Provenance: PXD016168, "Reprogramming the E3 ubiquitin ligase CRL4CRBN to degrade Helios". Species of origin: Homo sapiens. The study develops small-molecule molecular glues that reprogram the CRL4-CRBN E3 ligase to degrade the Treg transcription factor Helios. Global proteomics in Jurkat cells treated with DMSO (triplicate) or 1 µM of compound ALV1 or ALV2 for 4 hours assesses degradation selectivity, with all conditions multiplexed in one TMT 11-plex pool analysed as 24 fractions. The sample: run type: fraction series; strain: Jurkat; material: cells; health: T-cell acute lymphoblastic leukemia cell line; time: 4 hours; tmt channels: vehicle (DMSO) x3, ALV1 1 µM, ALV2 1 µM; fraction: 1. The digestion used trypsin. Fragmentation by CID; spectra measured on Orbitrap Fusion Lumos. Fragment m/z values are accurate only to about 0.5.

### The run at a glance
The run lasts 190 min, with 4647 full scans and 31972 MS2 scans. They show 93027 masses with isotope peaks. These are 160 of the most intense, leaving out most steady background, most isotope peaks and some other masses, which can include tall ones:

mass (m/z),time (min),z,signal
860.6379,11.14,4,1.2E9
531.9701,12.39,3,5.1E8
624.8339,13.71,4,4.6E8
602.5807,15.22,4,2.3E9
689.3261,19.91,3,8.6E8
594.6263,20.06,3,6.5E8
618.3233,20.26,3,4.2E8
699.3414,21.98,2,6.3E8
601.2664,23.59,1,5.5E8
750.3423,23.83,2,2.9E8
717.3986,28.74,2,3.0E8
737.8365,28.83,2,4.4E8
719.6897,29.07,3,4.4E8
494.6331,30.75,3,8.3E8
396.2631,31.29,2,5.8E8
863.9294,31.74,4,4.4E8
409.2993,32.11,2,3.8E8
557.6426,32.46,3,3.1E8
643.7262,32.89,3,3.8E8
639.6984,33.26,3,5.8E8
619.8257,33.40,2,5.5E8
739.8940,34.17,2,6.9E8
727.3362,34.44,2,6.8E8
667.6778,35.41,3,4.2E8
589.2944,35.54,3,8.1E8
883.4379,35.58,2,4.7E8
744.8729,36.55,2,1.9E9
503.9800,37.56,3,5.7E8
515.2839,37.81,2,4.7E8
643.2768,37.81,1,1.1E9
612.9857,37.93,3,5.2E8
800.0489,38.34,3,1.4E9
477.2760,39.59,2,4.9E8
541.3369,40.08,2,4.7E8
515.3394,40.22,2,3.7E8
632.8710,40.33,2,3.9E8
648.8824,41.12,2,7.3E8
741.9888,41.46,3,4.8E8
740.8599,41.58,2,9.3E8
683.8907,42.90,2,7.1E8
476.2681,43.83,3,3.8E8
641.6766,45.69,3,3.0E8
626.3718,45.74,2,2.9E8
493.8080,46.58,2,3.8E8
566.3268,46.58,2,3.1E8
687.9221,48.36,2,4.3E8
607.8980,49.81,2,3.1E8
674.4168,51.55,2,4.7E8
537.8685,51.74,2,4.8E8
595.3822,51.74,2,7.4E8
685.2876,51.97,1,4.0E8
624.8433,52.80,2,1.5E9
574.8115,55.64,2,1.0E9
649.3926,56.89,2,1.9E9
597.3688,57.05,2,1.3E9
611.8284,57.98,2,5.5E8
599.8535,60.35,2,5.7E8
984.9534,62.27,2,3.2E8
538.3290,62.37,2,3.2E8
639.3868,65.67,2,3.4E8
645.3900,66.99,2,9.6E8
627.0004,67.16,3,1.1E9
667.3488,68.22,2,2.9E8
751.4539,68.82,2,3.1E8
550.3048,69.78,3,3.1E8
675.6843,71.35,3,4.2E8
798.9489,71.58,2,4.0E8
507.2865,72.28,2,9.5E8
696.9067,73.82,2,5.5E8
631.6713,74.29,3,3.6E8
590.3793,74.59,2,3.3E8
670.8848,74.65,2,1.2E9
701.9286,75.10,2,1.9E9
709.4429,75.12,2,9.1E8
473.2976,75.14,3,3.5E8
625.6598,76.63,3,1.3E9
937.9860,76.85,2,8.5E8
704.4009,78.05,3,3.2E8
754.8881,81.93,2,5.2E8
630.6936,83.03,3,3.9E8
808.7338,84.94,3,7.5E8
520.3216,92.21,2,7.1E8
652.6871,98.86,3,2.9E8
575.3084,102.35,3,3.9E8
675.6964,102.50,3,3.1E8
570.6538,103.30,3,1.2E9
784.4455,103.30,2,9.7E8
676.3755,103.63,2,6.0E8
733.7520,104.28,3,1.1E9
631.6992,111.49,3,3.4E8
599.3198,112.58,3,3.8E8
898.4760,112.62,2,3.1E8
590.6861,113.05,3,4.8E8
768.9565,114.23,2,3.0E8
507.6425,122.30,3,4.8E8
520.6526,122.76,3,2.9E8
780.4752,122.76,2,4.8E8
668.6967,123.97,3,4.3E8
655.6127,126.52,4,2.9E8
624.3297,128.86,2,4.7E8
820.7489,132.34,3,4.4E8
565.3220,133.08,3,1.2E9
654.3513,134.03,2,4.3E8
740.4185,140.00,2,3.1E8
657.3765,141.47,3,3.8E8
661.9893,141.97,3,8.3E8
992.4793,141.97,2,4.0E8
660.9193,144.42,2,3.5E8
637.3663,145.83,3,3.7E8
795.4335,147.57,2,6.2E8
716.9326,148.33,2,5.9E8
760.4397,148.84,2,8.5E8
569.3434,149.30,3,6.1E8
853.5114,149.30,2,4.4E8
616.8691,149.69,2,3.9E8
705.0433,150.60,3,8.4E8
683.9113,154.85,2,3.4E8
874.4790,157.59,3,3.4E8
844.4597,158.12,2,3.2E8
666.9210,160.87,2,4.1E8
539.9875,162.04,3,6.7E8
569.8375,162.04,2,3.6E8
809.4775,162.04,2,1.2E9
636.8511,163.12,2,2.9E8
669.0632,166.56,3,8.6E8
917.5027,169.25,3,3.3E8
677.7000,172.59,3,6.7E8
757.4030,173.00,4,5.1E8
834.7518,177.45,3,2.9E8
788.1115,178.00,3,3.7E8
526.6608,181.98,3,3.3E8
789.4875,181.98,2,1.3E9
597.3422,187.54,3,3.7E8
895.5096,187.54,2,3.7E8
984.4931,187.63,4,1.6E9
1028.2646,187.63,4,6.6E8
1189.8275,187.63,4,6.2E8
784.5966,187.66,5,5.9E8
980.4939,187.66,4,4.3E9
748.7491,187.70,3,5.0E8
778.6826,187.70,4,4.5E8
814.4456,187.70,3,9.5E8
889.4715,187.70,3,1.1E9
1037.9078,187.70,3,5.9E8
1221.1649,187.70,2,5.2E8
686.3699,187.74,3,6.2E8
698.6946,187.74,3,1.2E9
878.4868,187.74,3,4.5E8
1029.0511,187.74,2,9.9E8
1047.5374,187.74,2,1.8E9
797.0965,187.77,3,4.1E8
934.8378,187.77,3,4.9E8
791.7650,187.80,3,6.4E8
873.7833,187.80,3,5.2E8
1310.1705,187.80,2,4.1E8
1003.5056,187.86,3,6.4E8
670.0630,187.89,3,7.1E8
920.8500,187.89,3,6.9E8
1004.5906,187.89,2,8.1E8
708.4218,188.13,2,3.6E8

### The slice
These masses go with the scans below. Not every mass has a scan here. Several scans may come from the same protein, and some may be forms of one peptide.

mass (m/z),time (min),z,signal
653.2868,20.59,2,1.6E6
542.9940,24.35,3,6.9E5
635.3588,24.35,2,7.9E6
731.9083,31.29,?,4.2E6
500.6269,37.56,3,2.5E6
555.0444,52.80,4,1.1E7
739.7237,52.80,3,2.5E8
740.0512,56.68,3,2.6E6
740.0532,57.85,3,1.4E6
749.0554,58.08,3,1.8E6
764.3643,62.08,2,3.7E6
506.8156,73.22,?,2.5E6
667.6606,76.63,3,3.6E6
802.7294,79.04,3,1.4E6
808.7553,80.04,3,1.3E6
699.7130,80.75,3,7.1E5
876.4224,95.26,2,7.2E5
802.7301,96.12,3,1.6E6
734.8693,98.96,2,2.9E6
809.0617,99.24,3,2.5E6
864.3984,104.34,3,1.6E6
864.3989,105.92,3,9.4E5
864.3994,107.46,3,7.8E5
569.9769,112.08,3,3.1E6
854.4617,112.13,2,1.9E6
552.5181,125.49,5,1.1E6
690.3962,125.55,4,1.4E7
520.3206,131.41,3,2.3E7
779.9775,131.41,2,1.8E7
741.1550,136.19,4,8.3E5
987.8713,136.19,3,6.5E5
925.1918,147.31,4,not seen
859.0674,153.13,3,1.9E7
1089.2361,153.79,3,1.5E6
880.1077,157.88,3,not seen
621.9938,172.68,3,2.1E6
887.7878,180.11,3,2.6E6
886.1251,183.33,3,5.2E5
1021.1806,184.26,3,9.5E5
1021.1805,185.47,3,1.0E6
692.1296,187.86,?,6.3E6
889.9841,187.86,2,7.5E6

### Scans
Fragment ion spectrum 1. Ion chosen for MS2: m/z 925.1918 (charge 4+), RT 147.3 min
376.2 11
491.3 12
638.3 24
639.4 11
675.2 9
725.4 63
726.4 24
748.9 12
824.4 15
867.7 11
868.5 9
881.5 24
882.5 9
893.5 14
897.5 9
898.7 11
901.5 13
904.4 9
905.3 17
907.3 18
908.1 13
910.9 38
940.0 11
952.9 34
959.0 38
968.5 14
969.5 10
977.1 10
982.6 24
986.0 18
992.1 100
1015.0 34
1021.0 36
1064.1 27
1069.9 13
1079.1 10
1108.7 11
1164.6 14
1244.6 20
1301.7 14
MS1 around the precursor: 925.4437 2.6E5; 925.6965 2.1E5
Assignment: (tmt)-MTVAHMWFDN(deam)QIHEADTTENQSGVSFDK(tmt) - 0.35; or (tmt)-MTVAHMWFDNQ(deam)IHEADTTENQSGVSFDK(tmt) - 0.10; or (tmt)-MTVAHMWFDNQIHEADTTENQSGVSFDK(tmt) via the M+1 peak - 0.05
Fragment ions under the best match: 376.2 y1+ | 491.3 y2+ | 638.3 y3+ | 639.4 y3+ M+1 | 725.4 y4+ | 726.4 y4+ M+1 | 824.4 y5+ | 881.5 y6+ | 882.5 y6+ M+1 | 910.9 b21+++ | 940.0 b22+++ | 959.0 b23+++ | 968.5 y7+ | 969.5 y7+ M+1 | 977.1 b14-H2O++ or y23+++ | 986.0 b14++ | 992.1 b24+++ | 1021.0 b25+++ | 1069.9 b26+++ or b16-H2O++ | 1079.1 b16++ | 1244.6 b19++ | 1301.7 b20++

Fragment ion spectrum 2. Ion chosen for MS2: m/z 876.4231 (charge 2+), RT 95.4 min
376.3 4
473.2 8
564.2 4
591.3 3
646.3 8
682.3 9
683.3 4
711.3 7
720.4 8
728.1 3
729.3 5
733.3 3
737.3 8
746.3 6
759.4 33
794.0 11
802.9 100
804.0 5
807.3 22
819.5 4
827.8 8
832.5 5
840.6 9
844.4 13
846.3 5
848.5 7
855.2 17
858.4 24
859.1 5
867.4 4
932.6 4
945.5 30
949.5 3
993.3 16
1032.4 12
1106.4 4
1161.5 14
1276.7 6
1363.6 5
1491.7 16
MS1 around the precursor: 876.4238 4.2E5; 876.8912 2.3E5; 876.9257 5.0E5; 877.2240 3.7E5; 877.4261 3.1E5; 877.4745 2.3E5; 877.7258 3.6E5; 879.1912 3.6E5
Assignment: (tmt)-SESLIDASEDSQLE - 0.99
Fragment ions: 591.3 y5+ | 646.3 b4+ | 720.4 y6+ | 759.4 b5+ | 807.3 y7+ | 867.4 parent-H2O++ | 945.5 b7+ | 993.3 y9+ | 1032.4 b8+ | 1106.4 y10+ | 1161.5 b9+ | 1276.7 b10+ | 1363.6 b11+ | 1491.7 b12+

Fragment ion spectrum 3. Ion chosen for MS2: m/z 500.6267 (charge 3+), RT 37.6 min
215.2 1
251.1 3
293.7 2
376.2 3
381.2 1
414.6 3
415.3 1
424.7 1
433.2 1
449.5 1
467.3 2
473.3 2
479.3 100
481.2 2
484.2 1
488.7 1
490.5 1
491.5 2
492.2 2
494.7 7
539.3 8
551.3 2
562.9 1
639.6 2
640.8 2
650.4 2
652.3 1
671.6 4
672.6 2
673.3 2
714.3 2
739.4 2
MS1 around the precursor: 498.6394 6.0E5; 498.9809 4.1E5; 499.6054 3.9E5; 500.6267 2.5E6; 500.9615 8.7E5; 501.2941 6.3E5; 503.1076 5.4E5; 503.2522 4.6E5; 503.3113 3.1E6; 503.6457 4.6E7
Assignment: (tmt)-RDIM(ox)SIYK(tmt) - 0.99
Fragment ions: 251.1 b2++ | 376.2 y1+ | 473.3 a2+ | 481.2 b6++ | 494.7 parent-H2O+++ | 539.3 y2+

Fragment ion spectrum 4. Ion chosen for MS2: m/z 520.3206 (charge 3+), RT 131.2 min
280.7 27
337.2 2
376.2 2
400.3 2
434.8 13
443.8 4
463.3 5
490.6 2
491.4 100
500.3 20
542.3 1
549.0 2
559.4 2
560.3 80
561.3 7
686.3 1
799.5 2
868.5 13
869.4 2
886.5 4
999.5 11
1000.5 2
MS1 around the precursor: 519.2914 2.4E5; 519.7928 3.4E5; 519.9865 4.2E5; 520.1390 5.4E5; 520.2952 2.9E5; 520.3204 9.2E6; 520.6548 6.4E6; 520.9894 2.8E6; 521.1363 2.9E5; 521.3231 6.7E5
Assignment: (tmt)-EIDVISIPSK(tmt) - 0.99
Fragment ions: 280.7 y3++ | 337.2 y4++ | 376.2 y1+ | 400.3 b5++ | 434.8 b6-H2O++ | 443.8 b6++ | 463.3 y2+ | 491.4 b7-H2O++ | 500.3 b7++ | 560.3 y3+ | 561.3 y3+ M+1 | 686.3 b4+ | 799.5 b5+ | 868.5 b6-H2O+ | 869.4 b6-H2O+ M+1 | 886.5 b6+ | 999.5 b7+ | 1000.5 b7+ M+1

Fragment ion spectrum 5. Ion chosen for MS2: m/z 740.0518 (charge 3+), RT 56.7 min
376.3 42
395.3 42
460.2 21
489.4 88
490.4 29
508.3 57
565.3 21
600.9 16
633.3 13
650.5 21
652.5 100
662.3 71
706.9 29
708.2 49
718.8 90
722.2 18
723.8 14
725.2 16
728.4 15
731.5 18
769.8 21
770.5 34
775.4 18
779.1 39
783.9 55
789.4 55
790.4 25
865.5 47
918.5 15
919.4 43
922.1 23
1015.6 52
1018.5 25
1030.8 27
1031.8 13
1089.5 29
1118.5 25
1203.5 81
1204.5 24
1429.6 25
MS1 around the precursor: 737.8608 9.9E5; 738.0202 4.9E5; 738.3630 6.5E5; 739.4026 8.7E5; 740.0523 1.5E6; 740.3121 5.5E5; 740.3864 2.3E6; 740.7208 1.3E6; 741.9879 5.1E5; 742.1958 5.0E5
Assignment: (tmt)-TESN(deam)QEVANPEHYIK(tmt) - 0.95
Fragment ions: 376.3 y1+ | 395.3 y4++ | 460.2 b2+ | 489.4 y2+ | 490.4 y2+ M+1 | 508.3 y6++ | 565.3 y7++ | 600.9 y8++ | 650.5 y9++ | 652.5 y3+ | 662.3 b4+ | 779.1 y11++ | 783.9 b12++ | 789.4 y4+ | 865.5 b13++ | 918.5 y5+ | 919.4 b6+ | 922.1 b14++ | 1015.6 y6+ | 1018.5 b7+ | 1089.5 b8+ | 1203.5 b9+ | 1204.5 b9+ M+1 | 1429.6 b11+

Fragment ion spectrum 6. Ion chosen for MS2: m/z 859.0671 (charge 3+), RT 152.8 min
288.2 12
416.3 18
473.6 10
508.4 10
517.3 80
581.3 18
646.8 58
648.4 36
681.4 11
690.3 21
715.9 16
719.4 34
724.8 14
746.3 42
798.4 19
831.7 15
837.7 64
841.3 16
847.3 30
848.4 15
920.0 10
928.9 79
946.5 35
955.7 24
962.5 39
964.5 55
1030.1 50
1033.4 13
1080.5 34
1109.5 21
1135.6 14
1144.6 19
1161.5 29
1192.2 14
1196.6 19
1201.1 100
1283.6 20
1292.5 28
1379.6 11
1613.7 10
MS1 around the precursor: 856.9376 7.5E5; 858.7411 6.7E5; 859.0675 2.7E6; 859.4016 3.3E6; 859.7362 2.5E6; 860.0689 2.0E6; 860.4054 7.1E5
Assignment: (tmt)-EEEELSSQMSSFNEAMTQIR - 0.99
Fragment ions: 288.2 y2+ | 416.3 y3+ | 517.3 y4+ | 581.3 b8++ | 646.8 b9++ | 648.4 y5+ | 681.4 b10-H2O++ | 690.3 b10++ | 719.4 y6+ | 724.8 b11-H2O++ | 746.3 b4+ | 798.4 b12-H2O++ | 848.4 y7+ | 920.0 b14-H2O++ | 928.9 b14++ | 946.5 b6+ | 962.5 y8+ | 964.5 b15++ | 1030.1 b16++ | 1033.4 b7+ | 1080.5 b17++ | 1109.5 y9+ | 1135.6 b18-H2O++ | 1144.6 b8-NH3+ or b18++ | 1161.5 b8+ | 1192.2 b19-H2O++ | 1196.6 y10+ | 1201.1 b19++ | 1283.6 y11+ | 1292.5 b9+ | 1379.6 b10+ | 1613.7 b12+

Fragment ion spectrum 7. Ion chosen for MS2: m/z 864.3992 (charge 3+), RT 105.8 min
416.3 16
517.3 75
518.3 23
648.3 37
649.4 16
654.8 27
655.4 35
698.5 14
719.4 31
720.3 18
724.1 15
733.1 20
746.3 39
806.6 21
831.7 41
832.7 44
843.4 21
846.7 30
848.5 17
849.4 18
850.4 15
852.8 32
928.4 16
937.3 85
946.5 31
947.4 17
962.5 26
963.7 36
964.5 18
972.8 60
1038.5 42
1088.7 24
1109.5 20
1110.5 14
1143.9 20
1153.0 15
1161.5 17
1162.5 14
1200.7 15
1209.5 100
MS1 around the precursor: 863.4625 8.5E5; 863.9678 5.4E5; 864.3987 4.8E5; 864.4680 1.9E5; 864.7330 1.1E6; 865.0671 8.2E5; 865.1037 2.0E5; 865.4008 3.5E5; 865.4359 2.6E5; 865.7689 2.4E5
Against scan 6, this peptide measures about 16.00 Da heavier. Recurring here: scan 6's b8+, y3+, y4+, y5+, y6+, y7+, y8+ and y9+. Moved by the same mass, divided by the ion's charge: scan 6's b9++ to 654.8, b10++ to 698.5, b14++ to 937.3, b15++ to 972.8, b17++ to 1088.7.
Assignment: (tmt)-EEEELSSQM(ox)SSFNEAMTQIR - 0.99
Fragment ions: 416.3 y3+ | 517.3 y4+ | 518.3 y4+ M+1 | 648.3 y5+ | 649.4 y5+ M+1 | 654.8 b9++ | 698.5 b10++ | 719.4 y6+ | 720.3 y6+ M+1 | 733.1 b11-H2O++ | 746.3 b4+ | 848.5 y7+ | 937.3 b14++ | 946.5 b6+ | 947.4 b6+ M+1 | 962.5 y8+ | 963.7 b15-H2O++ | 972.8 b15++ | 1088.7 b17++ | 1109.5 y9+ | 1110.5 y9+ M+1 | 1153.0 b18++ | 1161.5 b8+ | 1162.5 b8+ M+1 | 1209.5 b19++

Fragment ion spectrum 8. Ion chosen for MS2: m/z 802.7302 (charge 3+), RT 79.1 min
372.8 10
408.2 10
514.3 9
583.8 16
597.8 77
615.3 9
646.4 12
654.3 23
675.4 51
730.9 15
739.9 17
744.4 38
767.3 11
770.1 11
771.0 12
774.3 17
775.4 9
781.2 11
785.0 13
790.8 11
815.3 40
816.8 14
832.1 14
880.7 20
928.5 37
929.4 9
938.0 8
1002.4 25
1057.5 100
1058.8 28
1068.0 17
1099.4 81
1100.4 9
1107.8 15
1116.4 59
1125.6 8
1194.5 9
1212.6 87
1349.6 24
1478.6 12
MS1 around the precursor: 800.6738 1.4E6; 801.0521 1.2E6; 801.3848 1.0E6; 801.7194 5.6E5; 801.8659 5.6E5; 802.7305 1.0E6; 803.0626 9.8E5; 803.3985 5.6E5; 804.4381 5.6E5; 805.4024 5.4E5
Assignment: (tmt)-EQQEAIEHID(-h2o)EVQNEIDR - 0.65; or (tmt)-EQQEAIEHIDE(-h2o)VQNEIDR - 0.25
Fragment ions under the best match: 372.8 b4++ | 408.2 b5++ | 514.3 y4-H2O+ | 615.3 b3+ | 646.4 y5+ | 654.3 b9++ | 675.4 y11++ | 730.9 y12-H2O++ | 739.9 y12++ | 744.4 b4+ | 767.3 b11++ | 774.3 y6+ | 775.4 y6+ M+1 | 815.3 b5+ | 816.8 b12++ | 832.1 y14++ | 880.7 b13++ | 928.5 b6+ | 929.4 b6+ M+1 | 938.0 b14++ | 1002.4 y8+ or b15++ | 1057.5 b7+ | 1058.8 b16++ | 1099.4 y9+ | 1100.4 y9+ M+1 | 1116.4 b17++ | 1194.5 b8+ | 1212.6 y10+ | 1349.6 y11+ | 1478.6 y12+

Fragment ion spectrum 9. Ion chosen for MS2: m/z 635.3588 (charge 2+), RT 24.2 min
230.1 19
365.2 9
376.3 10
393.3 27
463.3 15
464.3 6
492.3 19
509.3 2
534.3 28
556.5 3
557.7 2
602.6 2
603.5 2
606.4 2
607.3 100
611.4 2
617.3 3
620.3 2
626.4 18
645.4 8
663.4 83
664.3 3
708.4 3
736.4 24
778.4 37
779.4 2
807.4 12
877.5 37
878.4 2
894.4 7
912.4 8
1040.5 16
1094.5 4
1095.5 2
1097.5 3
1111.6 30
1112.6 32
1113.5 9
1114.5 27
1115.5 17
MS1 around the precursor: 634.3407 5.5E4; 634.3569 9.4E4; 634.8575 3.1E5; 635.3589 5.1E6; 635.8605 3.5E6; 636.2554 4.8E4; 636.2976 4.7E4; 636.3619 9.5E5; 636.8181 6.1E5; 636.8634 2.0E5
Assignment: (tmt)-YVDEASK(tmt) - 0.99
Fragment ions: 365.2 a1+ | 376.3 y1+ | 393.3 b1+ | 463.3 y2+ | 492.3 b2+ | 534.3 y3+ | 607.3 b3+ | 626.4 parent-H2O++ | 645.4 y4-H2O+ | 663.4 y4+ | 664.3 y4+ M+1 | 708.4 a4+ | 736.4 b4+ | 778.4 y5+ | 807.4 b5+ | 877.5 y6+ | 878.4 y6+ M+1 | 894.4 b6+

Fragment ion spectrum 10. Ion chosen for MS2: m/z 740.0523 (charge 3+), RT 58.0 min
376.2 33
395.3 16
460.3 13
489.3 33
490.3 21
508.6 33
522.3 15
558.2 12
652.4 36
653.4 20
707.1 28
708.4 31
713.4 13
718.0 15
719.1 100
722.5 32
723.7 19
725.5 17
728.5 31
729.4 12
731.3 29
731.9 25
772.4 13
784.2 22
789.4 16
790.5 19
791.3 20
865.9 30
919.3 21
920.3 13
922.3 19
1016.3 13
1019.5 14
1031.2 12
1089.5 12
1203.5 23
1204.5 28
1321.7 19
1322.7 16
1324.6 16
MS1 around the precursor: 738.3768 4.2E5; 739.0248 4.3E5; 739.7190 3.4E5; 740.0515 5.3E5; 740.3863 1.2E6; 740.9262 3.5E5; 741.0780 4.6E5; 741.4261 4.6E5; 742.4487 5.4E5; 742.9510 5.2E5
Same precursor as scan 5. The peaks in common include scan 5's b9+, b12++, b14++, y1+, y2+, y3+, y4+ and y6++.
Assignment: (tmt)-TESN(deam)QEVANPEHYIK(tmt) - 0.55; or (tmt)-TESNQ(deam)EVANPEHYIK(tmt) - 0.35
Fragment ions under the best match: 376.2 y1+ | 489.3 y2+ | 508.6 y6++ | 558.2 y12+++ | 652.4 y3+ | 653.4 y3+ M+1 | 772.4 y4-NH3+ or b5-H2O+ | 784.2 b12++ | 789.4 y4+ | 790.5 b5+ | 919.3 b6+ | 920.3 b6+ M+1 | 922.3 b14++ | 1089.5 b8+ | 1203.5 b9+

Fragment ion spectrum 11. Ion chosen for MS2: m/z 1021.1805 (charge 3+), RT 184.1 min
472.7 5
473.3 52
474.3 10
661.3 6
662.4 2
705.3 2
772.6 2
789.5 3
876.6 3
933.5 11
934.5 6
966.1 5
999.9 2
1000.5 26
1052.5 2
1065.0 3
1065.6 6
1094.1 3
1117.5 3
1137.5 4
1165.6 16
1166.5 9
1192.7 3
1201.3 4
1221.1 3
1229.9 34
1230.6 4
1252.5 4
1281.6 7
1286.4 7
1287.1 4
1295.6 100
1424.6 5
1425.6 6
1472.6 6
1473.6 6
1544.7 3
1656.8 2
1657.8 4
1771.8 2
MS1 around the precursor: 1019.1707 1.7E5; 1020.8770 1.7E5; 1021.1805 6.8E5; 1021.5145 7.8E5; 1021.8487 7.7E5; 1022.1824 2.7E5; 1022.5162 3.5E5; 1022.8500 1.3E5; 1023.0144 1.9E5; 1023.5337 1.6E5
Assignment: (tmt)-SQMESM(ox)LISGYALNC(cam)VVGSQGMPK(tmt) - 0.80; or (tmt)-SQM(ox)ESMLISGYALNC(cam)VVGSQGMPK(tmt) - 0.10
Fragment ions under the best match: 473.3 y2+ | 474.3 y2+ M+1 | 661.3 y4+ | 662.4 y4+ M+1 | 705.3 b4+ | 789.5 y5+ | 876.6 y6+ | 933.5 y7+ | 934.5 y7+ M+1 | 966.1 b15++ | 1052.5 b7+ | 1065.0 b17++ | 1165.6 b8+ | 1166.5 b8+ M+1 | 1201.3 b20++ | 1229.9 b21++ | 1252.5 b9+ | 1281.6 a10+ | 1295.6 b22++ | 1472.6 b11+ | 1473.6 b11+ M+1 | 1656.8 b13+

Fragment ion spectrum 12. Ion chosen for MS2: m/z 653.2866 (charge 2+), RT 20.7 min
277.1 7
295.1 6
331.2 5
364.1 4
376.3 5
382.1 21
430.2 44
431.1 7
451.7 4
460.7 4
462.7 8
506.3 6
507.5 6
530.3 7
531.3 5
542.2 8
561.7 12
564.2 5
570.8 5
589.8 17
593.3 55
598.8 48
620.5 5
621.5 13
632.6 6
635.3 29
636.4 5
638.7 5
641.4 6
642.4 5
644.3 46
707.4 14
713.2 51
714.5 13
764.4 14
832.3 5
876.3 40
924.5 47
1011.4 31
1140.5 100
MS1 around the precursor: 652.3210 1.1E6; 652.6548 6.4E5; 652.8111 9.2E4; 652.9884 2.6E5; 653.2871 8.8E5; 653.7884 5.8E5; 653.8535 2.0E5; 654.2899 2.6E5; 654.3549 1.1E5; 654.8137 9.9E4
Assignment: (tmt)-TVYGGGC(cam)SEM(ox) - 0.99
Fragment ions: 277.1 y2-H2O+ | 295.1 y2+ | 331.2 b1+ | 364.1 y3-H2O+ | 382.1 y3+ | 430.2 b2+ | 431.1 b2+ M+1 | 542.2 y4+ | 593.3 b3+ | 644.3 parent-H2O++ | 707.4 b5+ | 713.2 y7+ | 764.4 b6+ | 876.3 y8+ | 924.5 b7+ | 1011.4 b8+ | 1140.5 b9+

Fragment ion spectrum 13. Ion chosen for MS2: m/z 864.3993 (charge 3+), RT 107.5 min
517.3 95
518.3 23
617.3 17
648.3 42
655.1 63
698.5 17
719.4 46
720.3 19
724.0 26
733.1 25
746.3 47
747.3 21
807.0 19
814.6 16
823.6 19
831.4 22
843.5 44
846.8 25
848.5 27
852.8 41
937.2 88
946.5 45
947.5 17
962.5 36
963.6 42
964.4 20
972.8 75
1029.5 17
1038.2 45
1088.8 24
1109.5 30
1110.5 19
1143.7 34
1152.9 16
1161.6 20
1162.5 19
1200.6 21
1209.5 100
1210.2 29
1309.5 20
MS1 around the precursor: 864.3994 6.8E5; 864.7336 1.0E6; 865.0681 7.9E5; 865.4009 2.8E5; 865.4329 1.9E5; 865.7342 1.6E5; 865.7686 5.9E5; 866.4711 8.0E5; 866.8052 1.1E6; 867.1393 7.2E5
The same precursor as scan 7, but 2 min later. Shared peaks include scan 7's b18++, b19++, y4+, y5+, y6+, y7+, y8+ and y9+.
Assignment: (tmt)-EEEELSSQM(ox)SSFNEAMTQIR - 0.99
Fragment ions: 517.3 y4+ | 518.3 y4+ M+1 | 617.3 b3+ | 648.3 y5+ | 698.5 b10++ | 719.4 y6+ | 720.3 y6+ M+1 | 733.1 b11-H2O++ | 746.3 b4+ | 747.3 b4+ M+1 | 823.6 y14++ | 831.4 y7-NH3+ or a5+ | 848.5 y7+ | 937.2 b14++ | 946.5 b6+ | 947.5 b6+ M+1 | 962.5 y8+ | 963.6 b15-H2O++ | 972.8 b15++ | 1038.2 b16++ | 1088.8 b17++ | 1109.5 y9+ | 1110.5 y9+ M+1 | 1143.7 b18-H2O++ | 1152.9 b18++ | 1161.6 b8+ | 1209.5 b19++

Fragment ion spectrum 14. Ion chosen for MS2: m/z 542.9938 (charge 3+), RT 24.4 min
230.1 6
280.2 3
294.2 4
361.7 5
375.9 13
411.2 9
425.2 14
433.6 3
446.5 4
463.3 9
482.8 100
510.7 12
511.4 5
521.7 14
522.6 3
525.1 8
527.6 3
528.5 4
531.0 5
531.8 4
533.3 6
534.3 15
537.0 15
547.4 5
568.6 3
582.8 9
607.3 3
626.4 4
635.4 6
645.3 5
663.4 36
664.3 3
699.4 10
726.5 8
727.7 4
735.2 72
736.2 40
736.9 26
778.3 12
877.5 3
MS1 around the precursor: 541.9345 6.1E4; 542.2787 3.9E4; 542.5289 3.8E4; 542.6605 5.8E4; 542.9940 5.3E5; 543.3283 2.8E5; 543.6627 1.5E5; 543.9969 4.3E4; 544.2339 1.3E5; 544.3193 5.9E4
Compared with scan 9, the neutral mass is about 357.26 Da heavier. Shared peaks include that scan's y2+, y3+, y4+, y5+ and y6+.
Assignment: (tmt)-K(tmt)YVDEASK(tmt) - 0.99
Fragment ions: 294.2 b1++ | 375.9 b2++ | 425.2 b3++ | 463.3 y2+ | 482.8 b4++ | 534.3 y3+ | 537.0 parent-H2O+++ | 547.4 b5++ | 582.8 b6++ | 626.4 b7++ | 645.3 y4-H2O+ | 663.4 y4+ | 664.3 y4+ M+1 | 778.3 y5+ | 877.5 y6+

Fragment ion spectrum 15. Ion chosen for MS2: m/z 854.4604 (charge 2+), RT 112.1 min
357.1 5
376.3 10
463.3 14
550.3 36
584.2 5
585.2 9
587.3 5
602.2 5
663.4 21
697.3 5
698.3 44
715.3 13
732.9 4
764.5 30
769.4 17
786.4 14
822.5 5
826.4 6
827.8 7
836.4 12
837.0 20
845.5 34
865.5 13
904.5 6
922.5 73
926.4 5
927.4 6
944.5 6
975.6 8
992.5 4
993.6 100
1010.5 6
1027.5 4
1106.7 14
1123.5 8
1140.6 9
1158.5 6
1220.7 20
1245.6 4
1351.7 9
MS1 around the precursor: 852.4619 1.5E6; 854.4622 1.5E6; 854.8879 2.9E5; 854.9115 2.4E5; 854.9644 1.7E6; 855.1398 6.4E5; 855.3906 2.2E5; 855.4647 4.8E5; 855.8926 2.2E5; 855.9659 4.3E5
Assignment: QDLMNIAGTTLSSK(tmt) - 0.99
Fragment ions: 357.1 b3+ | 376.3 y1+ | 463.3 y2+ | 550.3 y3+ | 584.2 b5-H2O+ | 585.2 b5-NH3+ | 602.2 b5+ | 663.4 y4+ | 697.3 b6-H2O+ | 698.3 b6-NH3+ | 715.3 b6+ | 732.9 y12++ | 764.5 y5+ | 769.4 b7-NH3+ | 786.4 b7+ | 826.4 b8-NH3+ | 845.5 parent-H2O++ | 865.5 y6+ | 904.5 y7-H2O+ | 922.5 y7+ | 926.4 b9-H2O+ | 927.4 b9-NH3+ | 944.5 b9+ | 975.6 y8-H2O+ | 993.6 y8+ | 1027.5 b10-H2O+ | 1106.7 y9+ | 1140.6 b11-H2O+ | 1158.5 b11+ | 1220.7 y10+ | 1245.6 b12+ | 1351.7 y11+

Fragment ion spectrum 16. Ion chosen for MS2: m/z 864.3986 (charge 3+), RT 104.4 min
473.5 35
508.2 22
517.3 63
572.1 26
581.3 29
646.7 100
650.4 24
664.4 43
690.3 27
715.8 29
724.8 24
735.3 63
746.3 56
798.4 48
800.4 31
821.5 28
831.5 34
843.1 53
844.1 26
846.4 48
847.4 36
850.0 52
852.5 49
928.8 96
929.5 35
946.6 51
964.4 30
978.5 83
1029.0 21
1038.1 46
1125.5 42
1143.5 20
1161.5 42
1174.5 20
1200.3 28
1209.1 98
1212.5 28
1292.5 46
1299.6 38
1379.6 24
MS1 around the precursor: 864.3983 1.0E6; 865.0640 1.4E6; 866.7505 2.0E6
The same precursor as scan 7. A modification may sit on another residue here, which would move the fragments between the two sites. Recurring here: scan 7's b4+, b6+, b8+, b19++ and y4+.
Assignment: (tmt)-EEEELSSQMSSFNEAM(ox)TQIR - 0.99
Fragment ions: 517.3 y4+ | 581.3 b8++ | 650.4 y11++ | 664.4 y5+ | 690.3 b10++ | 715.8 y12++ | 724.8 b11-H2O++ | 735.3 y6+ | 746.3 b4+ | 798.4 b12-H2O++ | 928.8 b14++ | 946.6 b6+ | 964.4 b15++ | 978.5 y8+ | 1029.0 b16-H2O++ | 1038.1 b16++ | 1125.5 y9+ | 1143.5 b8-H2O+ or b18-H2O++ | 1161.5 b8+ | 1209.1 b19++ | 1212.5 y10+ | 1292.5 b9+ | 1299.6 y11+ | 1379.6 b10+

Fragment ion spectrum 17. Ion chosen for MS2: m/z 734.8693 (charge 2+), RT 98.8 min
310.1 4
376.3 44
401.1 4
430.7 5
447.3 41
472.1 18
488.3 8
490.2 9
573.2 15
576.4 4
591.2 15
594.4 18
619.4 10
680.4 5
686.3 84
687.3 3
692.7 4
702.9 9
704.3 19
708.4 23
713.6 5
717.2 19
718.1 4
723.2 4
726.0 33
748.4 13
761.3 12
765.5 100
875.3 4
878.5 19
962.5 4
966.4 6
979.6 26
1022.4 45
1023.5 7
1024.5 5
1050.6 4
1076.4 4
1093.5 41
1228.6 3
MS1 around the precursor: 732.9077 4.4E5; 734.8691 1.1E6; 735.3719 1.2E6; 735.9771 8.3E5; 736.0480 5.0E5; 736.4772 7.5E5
Assignment: (tmt)-EC(cam)GQM(ox)QNK(tmt) - 0.90
Fragment ions: 376.3 y1+ | 447.3 y5++ | 472.1 y2-H2O+ | 490.2 y2+ | 576.4 b3+ | 686.3 b4-H2O+ | 704.3 b4+ | 726.0 parent-H2O++ | 748.4 y4-NH3+ | 765.5 y4+ | 962.5 b6-NH3+ | 979.6 b6+ | 1076.4 b7-NH3+ | 1093.5 b7+

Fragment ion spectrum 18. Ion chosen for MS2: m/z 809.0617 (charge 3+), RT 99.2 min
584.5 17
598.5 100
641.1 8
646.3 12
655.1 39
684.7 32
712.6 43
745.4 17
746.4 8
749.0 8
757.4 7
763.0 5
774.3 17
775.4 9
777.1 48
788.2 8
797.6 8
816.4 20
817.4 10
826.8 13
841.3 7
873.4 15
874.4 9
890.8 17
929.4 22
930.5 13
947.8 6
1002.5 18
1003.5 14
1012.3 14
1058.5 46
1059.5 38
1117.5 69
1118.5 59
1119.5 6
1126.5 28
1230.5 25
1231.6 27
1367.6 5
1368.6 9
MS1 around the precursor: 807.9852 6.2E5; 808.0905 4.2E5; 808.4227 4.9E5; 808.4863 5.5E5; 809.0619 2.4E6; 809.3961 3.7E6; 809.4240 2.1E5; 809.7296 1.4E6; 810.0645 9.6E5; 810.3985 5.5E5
Assignment: (tmt)-EQQ(deam)EAIEHIDEVQNEIDR - 0.50; or (tmt)-EQ(deam)QEAIEHIDEVQNEIDR - 0.50
Fragment ions under the best match: 598.5 b8++ | 646.3 y5+ | 655.1 b9++ | 684.7 y11++ | 712.6 b10++ | 745.4 b4+ | 746.4 b4+ M+1 | 749.0 y12++ | 757.4 y6-NH3+ | 774.3 y6+ | 775.4 y6+ M+1 | 777.1 b11++ | 816.4 b5+ | 817.4 b5+ M+1 | 826.8 b12++ | 841.3 y14++ | 873.4 y7+ | 874.4 y7+ M+1 | 890.8 b13++ | 929.4 b6+ | 930.5 b6+ M+1 | 947.8 b14++ | 1002.5 y8+ | 1003.5 y8+ M+1 | 1012.3 b15++ | 1058.5 b7+ | 1059.5 b7+ M+1 | 1117.5 y9+ | 1118.5 y9+ M+1 | 1126.5 b17++ | 1230.5 y10+ | 1367.6 y11+

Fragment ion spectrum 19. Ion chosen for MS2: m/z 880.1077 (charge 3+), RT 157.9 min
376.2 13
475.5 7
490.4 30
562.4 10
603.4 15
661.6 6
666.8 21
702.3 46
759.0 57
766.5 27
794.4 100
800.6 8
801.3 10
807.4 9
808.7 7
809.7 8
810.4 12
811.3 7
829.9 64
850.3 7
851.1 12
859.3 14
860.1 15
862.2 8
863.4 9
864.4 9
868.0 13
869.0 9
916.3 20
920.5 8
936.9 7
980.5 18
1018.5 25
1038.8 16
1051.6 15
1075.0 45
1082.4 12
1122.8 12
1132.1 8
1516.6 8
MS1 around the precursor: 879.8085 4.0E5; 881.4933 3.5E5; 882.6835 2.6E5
Assignment: (tmt)-AC(cam)DDPDTEQAALAAVDYINK(tmt) - 0.90
Fragment ions: 376.2 y1+ | 490.4 y2+ | 603.4 y3+ | 666.8 b10++ | 702.3 b11++ | 759.0 b12++ | 766.5 y4+ | 794.4 b13++ | 809.7 y13-NH3++ | 829.9 b14++ | 936.9 b16++ | 980.5 y6+ | 1018.5 b17++ | 1051.6 y7+ | 1075.0 b18++ | 1122.8 y8+ | 1132.1 b19++ | 1516.6 b12+

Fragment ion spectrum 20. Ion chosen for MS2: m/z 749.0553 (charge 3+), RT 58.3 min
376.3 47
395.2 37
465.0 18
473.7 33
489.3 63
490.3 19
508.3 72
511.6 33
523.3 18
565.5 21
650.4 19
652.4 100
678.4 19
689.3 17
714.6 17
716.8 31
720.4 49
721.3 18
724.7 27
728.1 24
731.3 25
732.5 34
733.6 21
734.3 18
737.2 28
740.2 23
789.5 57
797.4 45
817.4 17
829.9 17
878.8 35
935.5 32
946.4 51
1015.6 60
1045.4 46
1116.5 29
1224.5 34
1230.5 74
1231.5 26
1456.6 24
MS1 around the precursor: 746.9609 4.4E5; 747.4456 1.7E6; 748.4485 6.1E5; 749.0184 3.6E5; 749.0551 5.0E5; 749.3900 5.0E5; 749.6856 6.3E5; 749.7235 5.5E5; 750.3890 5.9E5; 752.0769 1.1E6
Relative to scan 5, the neutral mass is about 27.01 Da heavier. Recurring here: that scan's y1+, y2+, y3+, y4+, y6+, y6++, y7++ and y9++. Shifted by that mass: scan 5's b4+ to 689.3, b6+ to 946.4, b7+ to 1045.4, b8+ to 1116.5, b9+ to 1230.5.
Assignment: (tmt)-TES(fo)NQEVANPEHYIK(tmt) - 0.60; or (tmt)-T(fo)ESNQEVANPEHYIK(tmt) - 0.25
Fragment ions under the best match: 376.3 y1+ | 489.3 y2+ | 490.3 y2+ M+1 | 508.3 y6++ | 523.3 b7++ | 565.5 y7++ | 650.4 y9++ | 652.4 y3+ | 689.3 b4+ | 789.5 y4+ | 797.4 b12++ | 817.4 b5+ | 878.8 b13++ | 935.5 b14++ | 946.4 b6+ | 1015.6 y6+ | 1045.4 b7+ | 1116.5 b8+ | 1230.5 b9+ | 1231.5 b9+ M+1 | 1456.6 b11+

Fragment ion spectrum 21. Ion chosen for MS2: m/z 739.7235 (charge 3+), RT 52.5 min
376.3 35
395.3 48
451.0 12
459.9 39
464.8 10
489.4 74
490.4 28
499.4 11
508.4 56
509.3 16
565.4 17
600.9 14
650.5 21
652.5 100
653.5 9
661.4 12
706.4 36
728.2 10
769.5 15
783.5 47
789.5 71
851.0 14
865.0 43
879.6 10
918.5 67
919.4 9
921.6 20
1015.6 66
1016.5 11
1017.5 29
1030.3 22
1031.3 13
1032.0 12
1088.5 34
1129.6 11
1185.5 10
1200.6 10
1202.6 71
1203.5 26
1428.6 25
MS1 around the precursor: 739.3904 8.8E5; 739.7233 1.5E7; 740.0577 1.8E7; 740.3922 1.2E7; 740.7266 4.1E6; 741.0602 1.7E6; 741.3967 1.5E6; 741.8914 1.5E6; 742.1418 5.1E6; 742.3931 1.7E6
Against scan 5, this peptide measures about 0.98 Da lighter. Recurring here: that scan's y1+, y2+, y3+, y4+, y6+, y6++, y7++ and y8++.
Assignment: (tmt)-TESNQEVANPEHYIK(tmt) - 0.99
Fragment ions: 376.3 y1+ | 395.3 y4++ or b5++ | 459.9 y5++ or b6++ | 489.4 y2+ | 490.4 y2+ M+1 | 508.4 y6++ | 565.4 y7++ | 600.9 y8++ | 650.5 y9++ or b10++ | 652.5 y3+ | 653.5 y3+ M+1 | 661.4 b4+ | 783.5 b12++ | 789.5 y4+ | 865.0 b13++ | 879.6 y13++ | 918.5 b6+ or y5+ | 921.6 b14++ | 1015.6 y6+ | 1016.5 y6+ M+1 | 1017.5 b7+ | 1088.5 b8+ | 1129.6 y7+ | 1200.6 y8+ | 1202.6 b9+ | 1203.5 b9+ M+1 | 1428.6 b11+ or y10+

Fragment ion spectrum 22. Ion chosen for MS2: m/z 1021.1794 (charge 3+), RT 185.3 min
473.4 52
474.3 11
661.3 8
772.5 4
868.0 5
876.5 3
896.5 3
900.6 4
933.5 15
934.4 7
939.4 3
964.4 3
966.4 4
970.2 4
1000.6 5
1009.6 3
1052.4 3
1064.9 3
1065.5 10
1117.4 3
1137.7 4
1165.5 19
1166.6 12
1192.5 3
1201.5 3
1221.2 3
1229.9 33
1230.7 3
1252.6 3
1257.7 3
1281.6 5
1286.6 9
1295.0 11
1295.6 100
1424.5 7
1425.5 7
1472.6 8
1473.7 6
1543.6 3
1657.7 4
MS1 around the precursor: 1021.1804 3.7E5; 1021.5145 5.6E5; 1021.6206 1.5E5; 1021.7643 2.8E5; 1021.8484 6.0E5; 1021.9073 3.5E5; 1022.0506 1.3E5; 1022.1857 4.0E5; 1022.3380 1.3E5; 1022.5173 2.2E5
Assignment: (tmt)-SQM(ox)ESMLISGYALNC(cam)VVGSQGMPK(tmt) - 0.50; or (tmt)-SQMESM(ox)LISGYALNC(cam)VVGSQGMPK(tmt) - 0.40
Fragment ions under the best match: 473.4 y2+ | 474.3 y2+ M+1 | 661.3 y4+ | 868.0 y14-H2O++ | 876.5 y6+ | 896.5 y15-H2O++ | 933.5 y7+ | 934.4 y7+ M+1 | 939.4 b6+ | 966.4 b15++ | 1052.4 b7+ | 1065.5 b17++ | 1165.5 b8+ | 1166.6 b8+ M+1 | 1229.9 b21++ | 1252.6 b9+ | 1281.6 a10+ | 1295.6 b22++ | 1472.6 b11+ | 1473.7 b11+ M+1 | 1543.6 b12+

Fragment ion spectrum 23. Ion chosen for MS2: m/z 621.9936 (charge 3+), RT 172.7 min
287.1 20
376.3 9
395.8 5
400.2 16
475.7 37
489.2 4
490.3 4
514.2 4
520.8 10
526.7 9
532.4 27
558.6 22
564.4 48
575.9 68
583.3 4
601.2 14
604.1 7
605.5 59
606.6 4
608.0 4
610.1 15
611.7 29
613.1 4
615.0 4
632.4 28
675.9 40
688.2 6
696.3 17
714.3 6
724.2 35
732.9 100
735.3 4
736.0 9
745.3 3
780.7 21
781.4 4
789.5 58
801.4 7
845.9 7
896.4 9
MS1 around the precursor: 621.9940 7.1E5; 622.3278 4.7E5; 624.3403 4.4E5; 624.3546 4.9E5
Assignment: (ac)-MILNSLSLC(cam)YHNK(tmt) - 0.99
Fragment ions: 287.1 b2+ | 376.3 y1+ | 395.8 y4++ | 400.2 b3+ | 475.7 y5++ | 490.3 y2+ | 514.2 b4+ | 526.7 y11+++ | 532.4 y6++ | 564.4 y12+++ | 575.9 y7++ | 583.3 b5-H2O+ | 601.2 b5+ | 632.4 y8++ | 675.9 y9++ | 696.3 b6-H2O+ | 714.3 b6+ | 732.9 y10++ | 736.0 b12-H2O++ | 745.3 b12++ | 789.5 y11++ | 801.4 b7+ | 845.9 y12++ | 896.4 b8-H2O+

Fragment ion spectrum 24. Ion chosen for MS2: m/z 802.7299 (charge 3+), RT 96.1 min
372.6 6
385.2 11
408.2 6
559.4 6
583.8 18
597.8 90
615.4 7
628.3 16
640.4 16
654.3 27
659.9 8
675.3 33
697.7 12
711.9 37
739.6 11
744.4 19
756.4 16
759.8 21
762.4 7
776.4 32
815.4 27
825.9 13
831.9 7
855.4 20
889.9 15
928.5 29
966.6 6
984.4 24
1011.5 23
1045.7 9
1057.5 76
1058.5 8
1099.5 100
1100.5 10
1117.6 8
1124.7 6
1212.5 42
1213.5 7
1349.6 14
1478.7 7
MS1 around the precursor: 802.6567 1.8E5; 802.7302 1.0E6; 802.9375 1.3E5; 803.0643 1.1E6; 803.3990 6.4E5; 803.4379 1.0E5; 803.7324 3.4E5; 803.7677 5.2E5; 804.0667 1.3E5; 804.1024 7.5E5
Assignment: (tmt)-EQQEAIEHIDEVQNEID(-h2o)R - 0.85
Fragment ions: 372.6 b4++ | 385.2 y3+ | 408.2 b5++ | 615.4 b3+ | 628.3 y5+ | 654.3 b9++ | 675.3 y11++ | 711.9 b10++ | 739.6 y12++ | 744.4 b4+ | 756.4 y6+ | 776.4 b11++ | 815.4 b5+ | 825.9 b12++ | 831.9 y14++ | 855.4 y7+ | 889.9 b13++ | 928.5 b6+ | 966.6 y8-H2O+ | 984.4 y8+ | 1011.5 b15++ | 1057.5 b7+ | 1058.5 b7+ M+1 | 1099.5 y9+ | 1100.5 y9+ M+1 | 1212.5 y10+ | 1213.5 y10+ M+1 | 1349.6 y11+ | 1478.7 y12+

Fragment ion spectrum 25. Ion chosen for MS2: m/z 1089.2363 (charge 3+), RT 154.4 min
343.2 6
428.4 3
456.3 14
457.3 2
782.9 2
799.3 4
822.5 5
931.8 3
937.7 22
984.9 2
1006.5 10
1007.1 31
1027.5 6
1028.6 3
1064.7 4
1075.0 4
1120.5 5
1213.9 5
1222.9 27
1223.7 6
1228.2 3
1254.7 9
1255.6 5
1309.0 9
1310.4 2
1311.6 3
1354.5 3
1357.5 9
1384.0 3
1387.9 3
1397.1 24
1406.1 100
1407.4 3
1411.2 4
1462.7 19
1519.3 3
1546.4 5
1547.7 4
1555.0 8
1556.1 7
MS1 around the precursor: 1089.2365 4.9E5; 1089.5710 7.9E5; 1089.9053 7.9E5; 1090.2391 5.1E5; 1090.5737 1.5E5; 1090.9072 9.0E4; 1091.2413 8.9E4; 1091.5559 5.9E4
Assignment: (tmt)-LLPPGDTSEDSLFTPRPGEGSAPGVLPSSR - 0.90
Fragment ions: 343.2 b1+ | 428.4 a2+ | 456.3 b2+ | 457.3 b2+ M+1 | 782.9 y16++ | 822.5 b6+ | 937.7 y28+++ | 1006.5 y20++ | 1027.5 y11+ | 1028.6 y11+ M+1 | 1222.9 y24++ | 1254.7 b10+ | 1255.6 b10+ M+1 | 1309.0 y26++ | 1354.5 b25++ | 1357.5 y27++ | 1397.1 y28-NH3++ or y28-H2O++ | 1406.1 y28++ | 1462.7 y29++ | 1546.4 b29++

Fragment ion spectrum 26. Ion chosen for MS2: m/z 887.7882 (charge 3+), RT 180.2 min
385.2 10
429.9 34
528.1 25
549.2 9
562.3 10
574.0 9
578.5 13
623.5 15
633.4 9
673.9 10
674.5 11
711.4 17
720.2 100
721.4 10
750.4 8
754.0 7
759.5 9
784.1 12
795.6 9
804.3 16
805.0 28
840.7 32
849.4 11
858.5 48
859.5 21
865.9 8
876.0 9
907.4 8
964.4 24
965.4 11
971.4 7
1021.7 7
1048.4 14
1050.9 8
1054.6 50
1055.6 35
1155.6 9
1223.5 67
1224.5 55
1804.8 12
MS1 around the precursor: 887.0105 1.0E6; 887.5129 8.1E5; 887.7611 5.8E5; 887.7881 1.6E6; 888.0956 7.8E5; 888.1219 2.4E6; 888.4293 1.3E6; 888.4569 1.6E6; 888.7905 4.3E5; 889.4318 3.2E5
Assignment: (tmt)-APSVAS(ph)SWQPWTPVPQAGEK(tmt) - 0.35; or (tmt)-APS(ph)VASSWQPWTPVPQAGEK(tmt) - 0.30; or (tmt)-APSVASS(ph)WQPWTPVPQAGEK(tmt) - 0.20
Fragment ions under the best match: 429.9 y6++ | 528.1 y8++ | 562.3 y3+ | 578.5 y9++ | 633.4 y4+ | 711.4 y11-NH3++ or y11-H2O++ | 720.2 y11++ | 754.0 b11++ | 784.1 y12++ | 795.6 b12-H2O++ | 858.5 y6+ | 859.5 y6+ M+1 | 1050.9 b17++ | 1054.6 y8+ | 1055.6 y8+ M+1 | 1155.6 y9+ | 1223.5 b9+ | 1224.5 b9+ M+1

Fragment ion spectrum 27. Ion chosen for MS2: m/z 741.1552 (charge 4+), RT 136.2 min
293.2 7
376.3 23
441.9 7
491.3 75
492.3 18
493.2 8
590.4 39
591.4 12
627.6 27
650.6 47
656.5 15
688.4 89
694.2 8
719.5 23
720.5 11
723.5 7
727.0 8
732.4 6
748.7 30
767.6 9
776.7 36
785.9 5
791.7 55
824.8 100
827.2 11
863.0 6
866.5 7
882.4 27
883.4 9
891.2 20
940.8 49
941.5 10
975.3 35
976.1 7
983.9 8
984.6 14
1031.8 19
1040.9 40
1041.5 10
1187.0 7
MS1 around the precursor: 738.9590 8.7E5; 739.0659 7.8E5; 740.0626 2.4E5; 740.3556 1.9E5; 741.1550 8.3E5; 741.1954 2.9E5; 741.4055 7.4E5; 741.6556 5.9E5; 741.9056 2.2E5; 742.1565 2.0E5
Assignment: (tmt)-NTALETLHQNSITQVSIYEVDK(tmt) - 0.99
Fragment ions: 376.3 y1+ | 441.9 y5++ | 491.3 y2+ | 492.3 y2+ M+1 | 590.4 y3+ | 591.4 y3+ M+1 | 719.5 y4+ | 720.5 y4+ M+1 | 767.6 b12-H2O++ | 776.7 b12++ | 827.2 b13++ | 863.0 y13++ | 882.4 y5+ | 883.4 y5+ M+1 | 891.2 b14++ | 940.8 b15++ | 983.9 b16++ | 1031.8 b17-H2O++ | 1040.9 b17++ | 1187.0 b19++

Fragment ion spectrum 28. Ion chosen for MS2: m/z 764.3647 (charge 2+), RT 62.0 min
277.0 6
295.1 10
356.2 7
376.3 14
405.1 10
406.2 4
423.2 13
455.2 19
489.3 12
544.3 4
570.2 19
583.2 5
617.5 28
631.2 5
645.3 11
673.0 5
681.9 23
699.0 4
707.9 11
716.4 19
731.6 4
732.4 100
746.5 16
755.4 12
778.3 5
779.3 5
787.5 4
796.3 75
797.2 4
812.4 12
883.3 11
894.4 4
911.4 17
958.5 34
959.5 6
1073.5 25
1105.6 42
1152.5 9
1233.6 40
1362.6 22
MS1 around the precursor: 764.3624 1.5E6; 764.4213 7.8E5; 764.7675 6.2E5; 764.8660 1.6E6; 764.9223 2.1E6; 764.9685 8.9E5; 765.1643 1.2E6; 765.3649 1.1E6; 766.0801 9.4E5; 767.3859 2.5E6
Assignment: (tmt)-LSNTSPEFQEM(ox) - 0.99
Fragment ions: 277.0 y2-H2O+ | 295.1 y2+ | 405.1 y3-H2O+ | 423.2 y3+ | 544.3 b3+ | 570.2 y4+ | 617.5 a4+ | 645.3 b4+ | 732.4 b5+ | 755.4 parent-H2O++ | 778.3 y6-H2O+ | 779.3 y6-NH3+ | 796.3 y6+ | 797.2 y6+ M+1 | 812.4 b6-NH3+ | 883.3 y7+ | 958.5 b7+ | 959.5 b7+ M+1 | 1105.6 b8+ | 1233.6 b9+ | 1362.6 b10+

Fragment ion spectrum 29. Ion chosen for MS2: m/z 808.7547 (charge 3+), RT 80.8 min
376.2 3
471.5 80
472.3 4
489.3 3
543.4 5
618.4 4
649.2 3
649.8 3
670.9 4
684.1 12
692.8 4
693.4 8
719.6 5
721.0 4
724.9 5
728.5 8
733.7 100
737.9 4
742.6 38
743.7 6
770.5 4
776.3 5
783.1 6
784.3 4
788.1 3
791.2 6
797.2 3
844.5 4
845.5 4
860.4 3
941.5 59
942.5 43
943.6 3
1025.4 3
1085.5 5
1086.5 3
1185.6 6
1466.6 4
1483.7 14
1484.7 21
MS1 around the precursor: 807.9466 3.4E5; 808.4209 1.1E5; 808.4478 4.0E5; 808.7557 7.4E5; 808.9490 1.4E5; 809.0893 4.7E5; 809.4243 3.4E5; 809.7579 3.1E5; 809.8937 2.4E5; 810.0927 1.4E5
Assignment: (tmt)-GHDLMSNTPDSVPPEELK(tmt) - 0.99
Fragment ions: 376.2 y1+ | 471.5 y6++ | 489.3 y2+ | 543.4 b8++ | 618.4 y3+ | 649.2 b10++ | 684.1 b11-H2O++ | 692.8 b11++ | 721.0 y11++ | 733.7 b12-H2O++ or b12-NH3++ | 742.6 b12++ | 844.5 y5+ | 941.5 y6+ | 942.5 y6+ M+1 | 1025.4 b17++ | 1085.5 b8+ | 1086.5 b8+ M+1 | 1466.6 b12-NH3+ | 1483.7 b12+

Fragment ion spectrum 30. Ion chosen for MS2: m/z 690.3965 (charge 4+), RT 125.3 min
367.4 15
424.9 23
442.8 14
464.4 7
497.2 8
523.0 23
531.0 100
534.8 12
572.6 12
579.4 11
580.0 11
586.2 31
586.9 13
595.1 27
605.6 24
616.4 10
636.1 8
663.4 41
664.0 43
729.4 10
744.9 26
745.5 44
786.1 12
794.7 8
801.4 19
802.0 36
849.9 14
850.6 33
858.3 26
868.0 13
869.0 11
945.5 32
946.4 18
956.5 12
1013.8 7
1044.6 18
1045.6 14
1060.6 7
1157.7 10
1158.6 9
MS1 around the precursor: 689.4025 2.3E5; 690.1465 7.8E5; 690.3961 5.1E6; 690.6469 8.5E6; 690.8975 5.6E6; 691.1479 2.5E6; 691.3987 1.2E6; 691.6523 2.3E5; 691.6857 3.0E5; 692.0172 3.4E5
Assignment: (tmt)-VTEGLTDVILYHQPDDK(tmt)K(tmt) - 0.99
Fragment ions: 367.4 y2++ | 424.9 y3++ | 523.0 b8++ | 531.0 y5++ | 534.8 y9+++ | 572.6 y10+++ | 579.4 b9++ | 595.1 y6++ | 605.6 y11+++ | 616.4 b4+ | 636.1 b10++ | 663.4 y7++ | 729.4 b5+ | 744.9 y8++ | 786.1 b12++ | 801.4 y9++ | 849.9 b13++ | 858.3 y10++ | 945.5 b7+ | 946.4 b7+ M+1 | 1013.8 b16++ | 1044.6 b8+ | 1045.6 b8+ M+1 | 1060.6 y5+ | 1157.7 b9+ | 1158.6 b9+ M+1

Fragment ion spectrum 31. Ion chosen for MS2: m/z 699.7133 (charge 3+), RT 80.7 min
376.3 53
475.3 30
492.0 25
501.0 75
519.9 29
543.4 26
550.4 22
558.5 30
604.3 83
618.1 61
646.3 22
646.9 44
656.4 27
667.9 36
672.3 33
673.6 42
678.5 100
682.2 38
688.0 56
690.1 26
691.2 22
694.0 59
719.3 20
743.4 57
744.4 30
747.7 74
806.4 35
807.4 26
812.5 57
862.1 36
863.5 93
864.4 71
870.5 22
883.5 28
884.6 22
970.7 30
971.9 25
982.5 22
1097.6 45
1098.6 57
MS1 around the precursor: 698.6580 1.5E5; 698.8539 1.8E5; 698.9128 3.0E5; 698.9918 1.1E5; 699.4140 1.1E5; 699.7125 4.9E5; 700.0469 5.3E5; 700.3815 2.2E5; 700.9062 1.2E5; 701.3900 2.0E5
Assignment: (tmt)-EALLSS(-h2o)AVDHGSDEVK(tmt) - 0.70; or (tmt)-EALLS(-h2o)SAVDHGSDEVK(tmt) - 0.15
Fragment ions under the best match: 376.3 y1+ | 475.3 y2+ | 492.0 b8++ | 543.4 b3+ | 558.5 y8++ | 604.3 y3+ | 618.1 b10++ | 646.3 b11++ | 656.4 b4+ | 690.1 b12++ | 694.0 parent-H2O+++ | 719.3 y4+ | 743.4 b5+ | 744.4 b5+ M+1 | 747.7 b13++ | 806.4 y5+ | 812.5 b6+ | 863.5 y6+ | 883.5 b7+ | 982.5 b8+ | 1097.6 b9+

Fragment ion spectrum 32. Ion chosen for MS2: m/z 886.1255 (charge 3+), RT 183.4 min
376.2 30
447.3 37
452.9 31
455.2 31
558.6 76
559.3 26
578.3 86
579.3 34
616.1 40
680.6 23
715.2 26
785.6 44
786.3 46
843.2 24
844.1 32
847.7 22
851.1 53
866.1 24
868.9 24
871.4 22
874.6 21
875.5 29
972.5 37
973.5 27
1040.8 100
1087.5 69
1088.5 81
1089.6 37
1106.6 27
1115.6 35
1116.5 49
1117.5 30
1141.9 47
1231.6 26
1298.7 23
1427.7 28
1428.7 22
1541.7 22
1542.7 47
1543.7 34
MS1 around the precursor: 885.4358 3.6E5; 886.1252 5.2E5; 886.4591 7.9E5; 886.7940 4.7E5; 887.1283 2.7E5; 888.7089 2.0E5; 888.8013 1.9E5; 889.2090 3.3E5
Assignment: (tmt)-VGTVEWADPIEDPDPEVMAK(tmt) - 0.90
Fragment ions: 376.2 y1+ | 447.3 y2+ | 578.3 y3+ | 579.3 y3+ M+1 | 616.1 y9++ | 680.6 y10++ | 785.6 y12++ | 843.2 y13++ | 972.5 b7+ | 973.5 b7+ M+1 | 1087.5 b8+ | 1115.6 y8+ | 1541.7 b12+

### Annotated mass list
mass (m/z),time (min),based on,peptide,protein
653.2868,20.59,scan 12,(tmt)-TVYGGGC(cam)SEM(ox),CCT2
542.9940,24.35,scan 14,(tmt)-K(tmt)YVDEASK(tmt),RPS16
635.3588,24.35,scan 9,(tmt)-YVDEASK(tmt),RPS16
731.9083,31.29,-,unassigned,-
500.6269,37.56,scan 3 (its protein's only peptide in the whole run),(tmt)-RDIM(ox)SIYK(tmt),UBE2Z (rests on one peptide)
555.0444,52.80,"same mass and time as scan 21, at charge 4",(tmt)-TESNQEVANPEHYIK(tmt),EIF4E
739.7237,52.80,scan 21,(tmt)-TESNQEVANPEHYIK(tmt),EIF4E
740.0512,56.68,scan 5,(tmt)-TESN(deam)QEVANPEHYIK(tmt),EIF4E
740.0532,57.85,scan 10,(tmt)-TESN(deam)QEVANPEHYIK(tmt) (site uncertain),EIF4E
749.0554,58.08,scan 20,(tmt)-TES(fo)NQEVANPEHYIK(tmt) (site uncertain),EIF4E
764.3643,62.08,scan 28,(tmt)-LSNTSPEFQEM(ox),SACM1L
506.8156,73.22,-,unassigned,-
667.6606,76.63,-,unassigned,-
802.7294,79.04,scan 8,(tmt)-EQQEAIEHID(-h2o)EVQNEIDR (site uncertain),SET (or a close relative)
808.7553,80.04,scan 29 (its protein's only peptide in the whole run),(tmt)-GHDLMSNTPDSVPPEELK(tmt),DARS2 (rests on one peptide)
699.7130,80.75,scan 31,(tmt)-EALLSS(-h2o)AVDHGSDEVK(tmt) (site uncertain),CCT2
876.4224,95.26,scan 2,(tmt)-SESLIDASEDSQLE,UBXN7
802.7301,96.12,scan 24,(tmt)-EQQEAIEHIDEVQNEID(-h2o)R,SET (or a close relative)
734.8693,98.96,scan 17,(tmt)-EC(cam)GQM(ox)QNK(tmt),UBXN7
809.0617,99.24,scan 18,(tmt)-EQQ(deam)EAIEHIDEVQNEIDR (site uncertain),SET (or a close relative)
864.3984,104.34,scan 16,(tmt)-EEEELSSQMSSFNEAM(ox)TQIR,KIF2C
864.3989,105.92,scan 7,(tmt)-EEEELSSQM(ox)SSFNEAMTQIR,KIF2C
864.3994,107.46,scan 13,(tmt)-EEEELSSQM(ox)SSFNEAMTQIR,KIF2C
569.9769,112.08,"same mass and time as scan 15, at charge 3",QDLMNIAGTTLSSK(tmt),CCT2
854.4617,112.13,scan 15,QDLMNIAGTTLSSK(tmt),CCT2
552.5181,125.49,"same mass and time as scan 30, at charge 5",(tmt)-VTEGLTDVILYHQPDDK(tmt)K(tmt),SYNCRIP
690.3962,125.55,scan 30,(tmt)-VTEGLTDVILYHQPDDK(tmt)K(tmt),SYNCRIP
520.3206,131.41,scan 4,(tmt)-EIDVISIPSK(tmt),KIF2C
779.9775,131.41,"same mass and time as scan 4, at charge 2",(tmt)-EIDVISIPSK(tmt),KIF2C
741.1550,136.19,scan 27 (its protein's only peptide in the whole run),(tmt)-NTALETLHQNSITQVSIYEVDK(tmt),ARPC1A (rests on one peptide)
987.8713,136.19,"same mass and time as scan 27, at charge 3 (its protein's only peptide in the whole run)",(tmt)-NTALETLHQNSITQVSIYEVDK(tmt),ARPC1A (rests on one peptide)
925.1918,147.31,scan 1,(tmt)-MTVAHMWFDN(deam)QIHEADTTENQSGVSFDK(tmt) (only a guess),"ATP1A1, if the peptide is right"
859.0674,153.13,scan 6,(tmt)-EEEELSSQMSSFNEAMTQIR,KIF2C
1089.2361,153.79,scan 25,(tmt)-LLPPGDTSEDSLFTPRPGEGSAPGVLPSSR,PLEKHA2
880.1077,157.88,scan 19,(tmt)-AC(cam)DDPDTEQAALAAVDYINK(tmt),"AHSG of Bos taurus, a contaminant"
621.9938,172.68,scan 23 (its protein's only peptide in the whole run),(ac)-MILNSLSLC(cam)YHNK(tmt),DUS2 (rests on one peptide)
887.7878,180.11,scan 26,(tmt)-APSVAS(ph)SWQPWTPVPQAGEK(tmt) (site uncertain),PLEKHA2
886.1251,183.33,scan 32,(tmt)-VGTVEWADPIEDPDPEVMAK(tmt),SYNCRIP
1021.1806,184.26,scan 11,(tmt)-SQMESM(ox)LISGYALNC(cam)VVGSQGMPK(tmt) (site uncertain),TCP1
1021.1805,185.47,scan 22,(tmt)-SQM(ox)ESMLISGYALNC(cam)VVGSQGMPK(tmt) (site uncertain),TCP1
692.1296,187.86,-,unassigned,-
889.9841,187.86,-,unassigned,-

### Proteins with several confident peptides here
- Scans 2 and 17: 2 peptides of UBX domain-containing protein 7 (UBXN7, O94888). These scans cover residues 159-166 and 278-291 of its 489 residues.
- Scans 4, 6, 7, 13 and 16: 2 peptides of Kinesin-like protein KIF2C (KIF2C, Q99661). These scans cover residues 277-286 and 623-642 of its 725 residues.
- Scans 9 and 14: 2 peptides of Small ribosomal subunit protein uS9 (RPS16, P62249). These scans cover residues 98-105 of its 146 residues.
- Scans 12, 15 and 31: 3 peptides of T-complex protein 1 subunit beta (CCT2, P78371). These scans cover residues 139-154, 157-170 and 406-415 of its 535 residues.
- Scans 25 and 26: 2 peptides of Pleckstrin homology domain-containing family A member 2 (PLEKHA2, Q9HB19). These scans cover residues 347-396 of its 425 residues.
- Scans 30 and 32: 2 peptides of Heterogeneous nuclear ribonucleoprotein Q (SYNCRIP, O60506). These scans cover residues 266-283 and 317-336 of its 623 residues.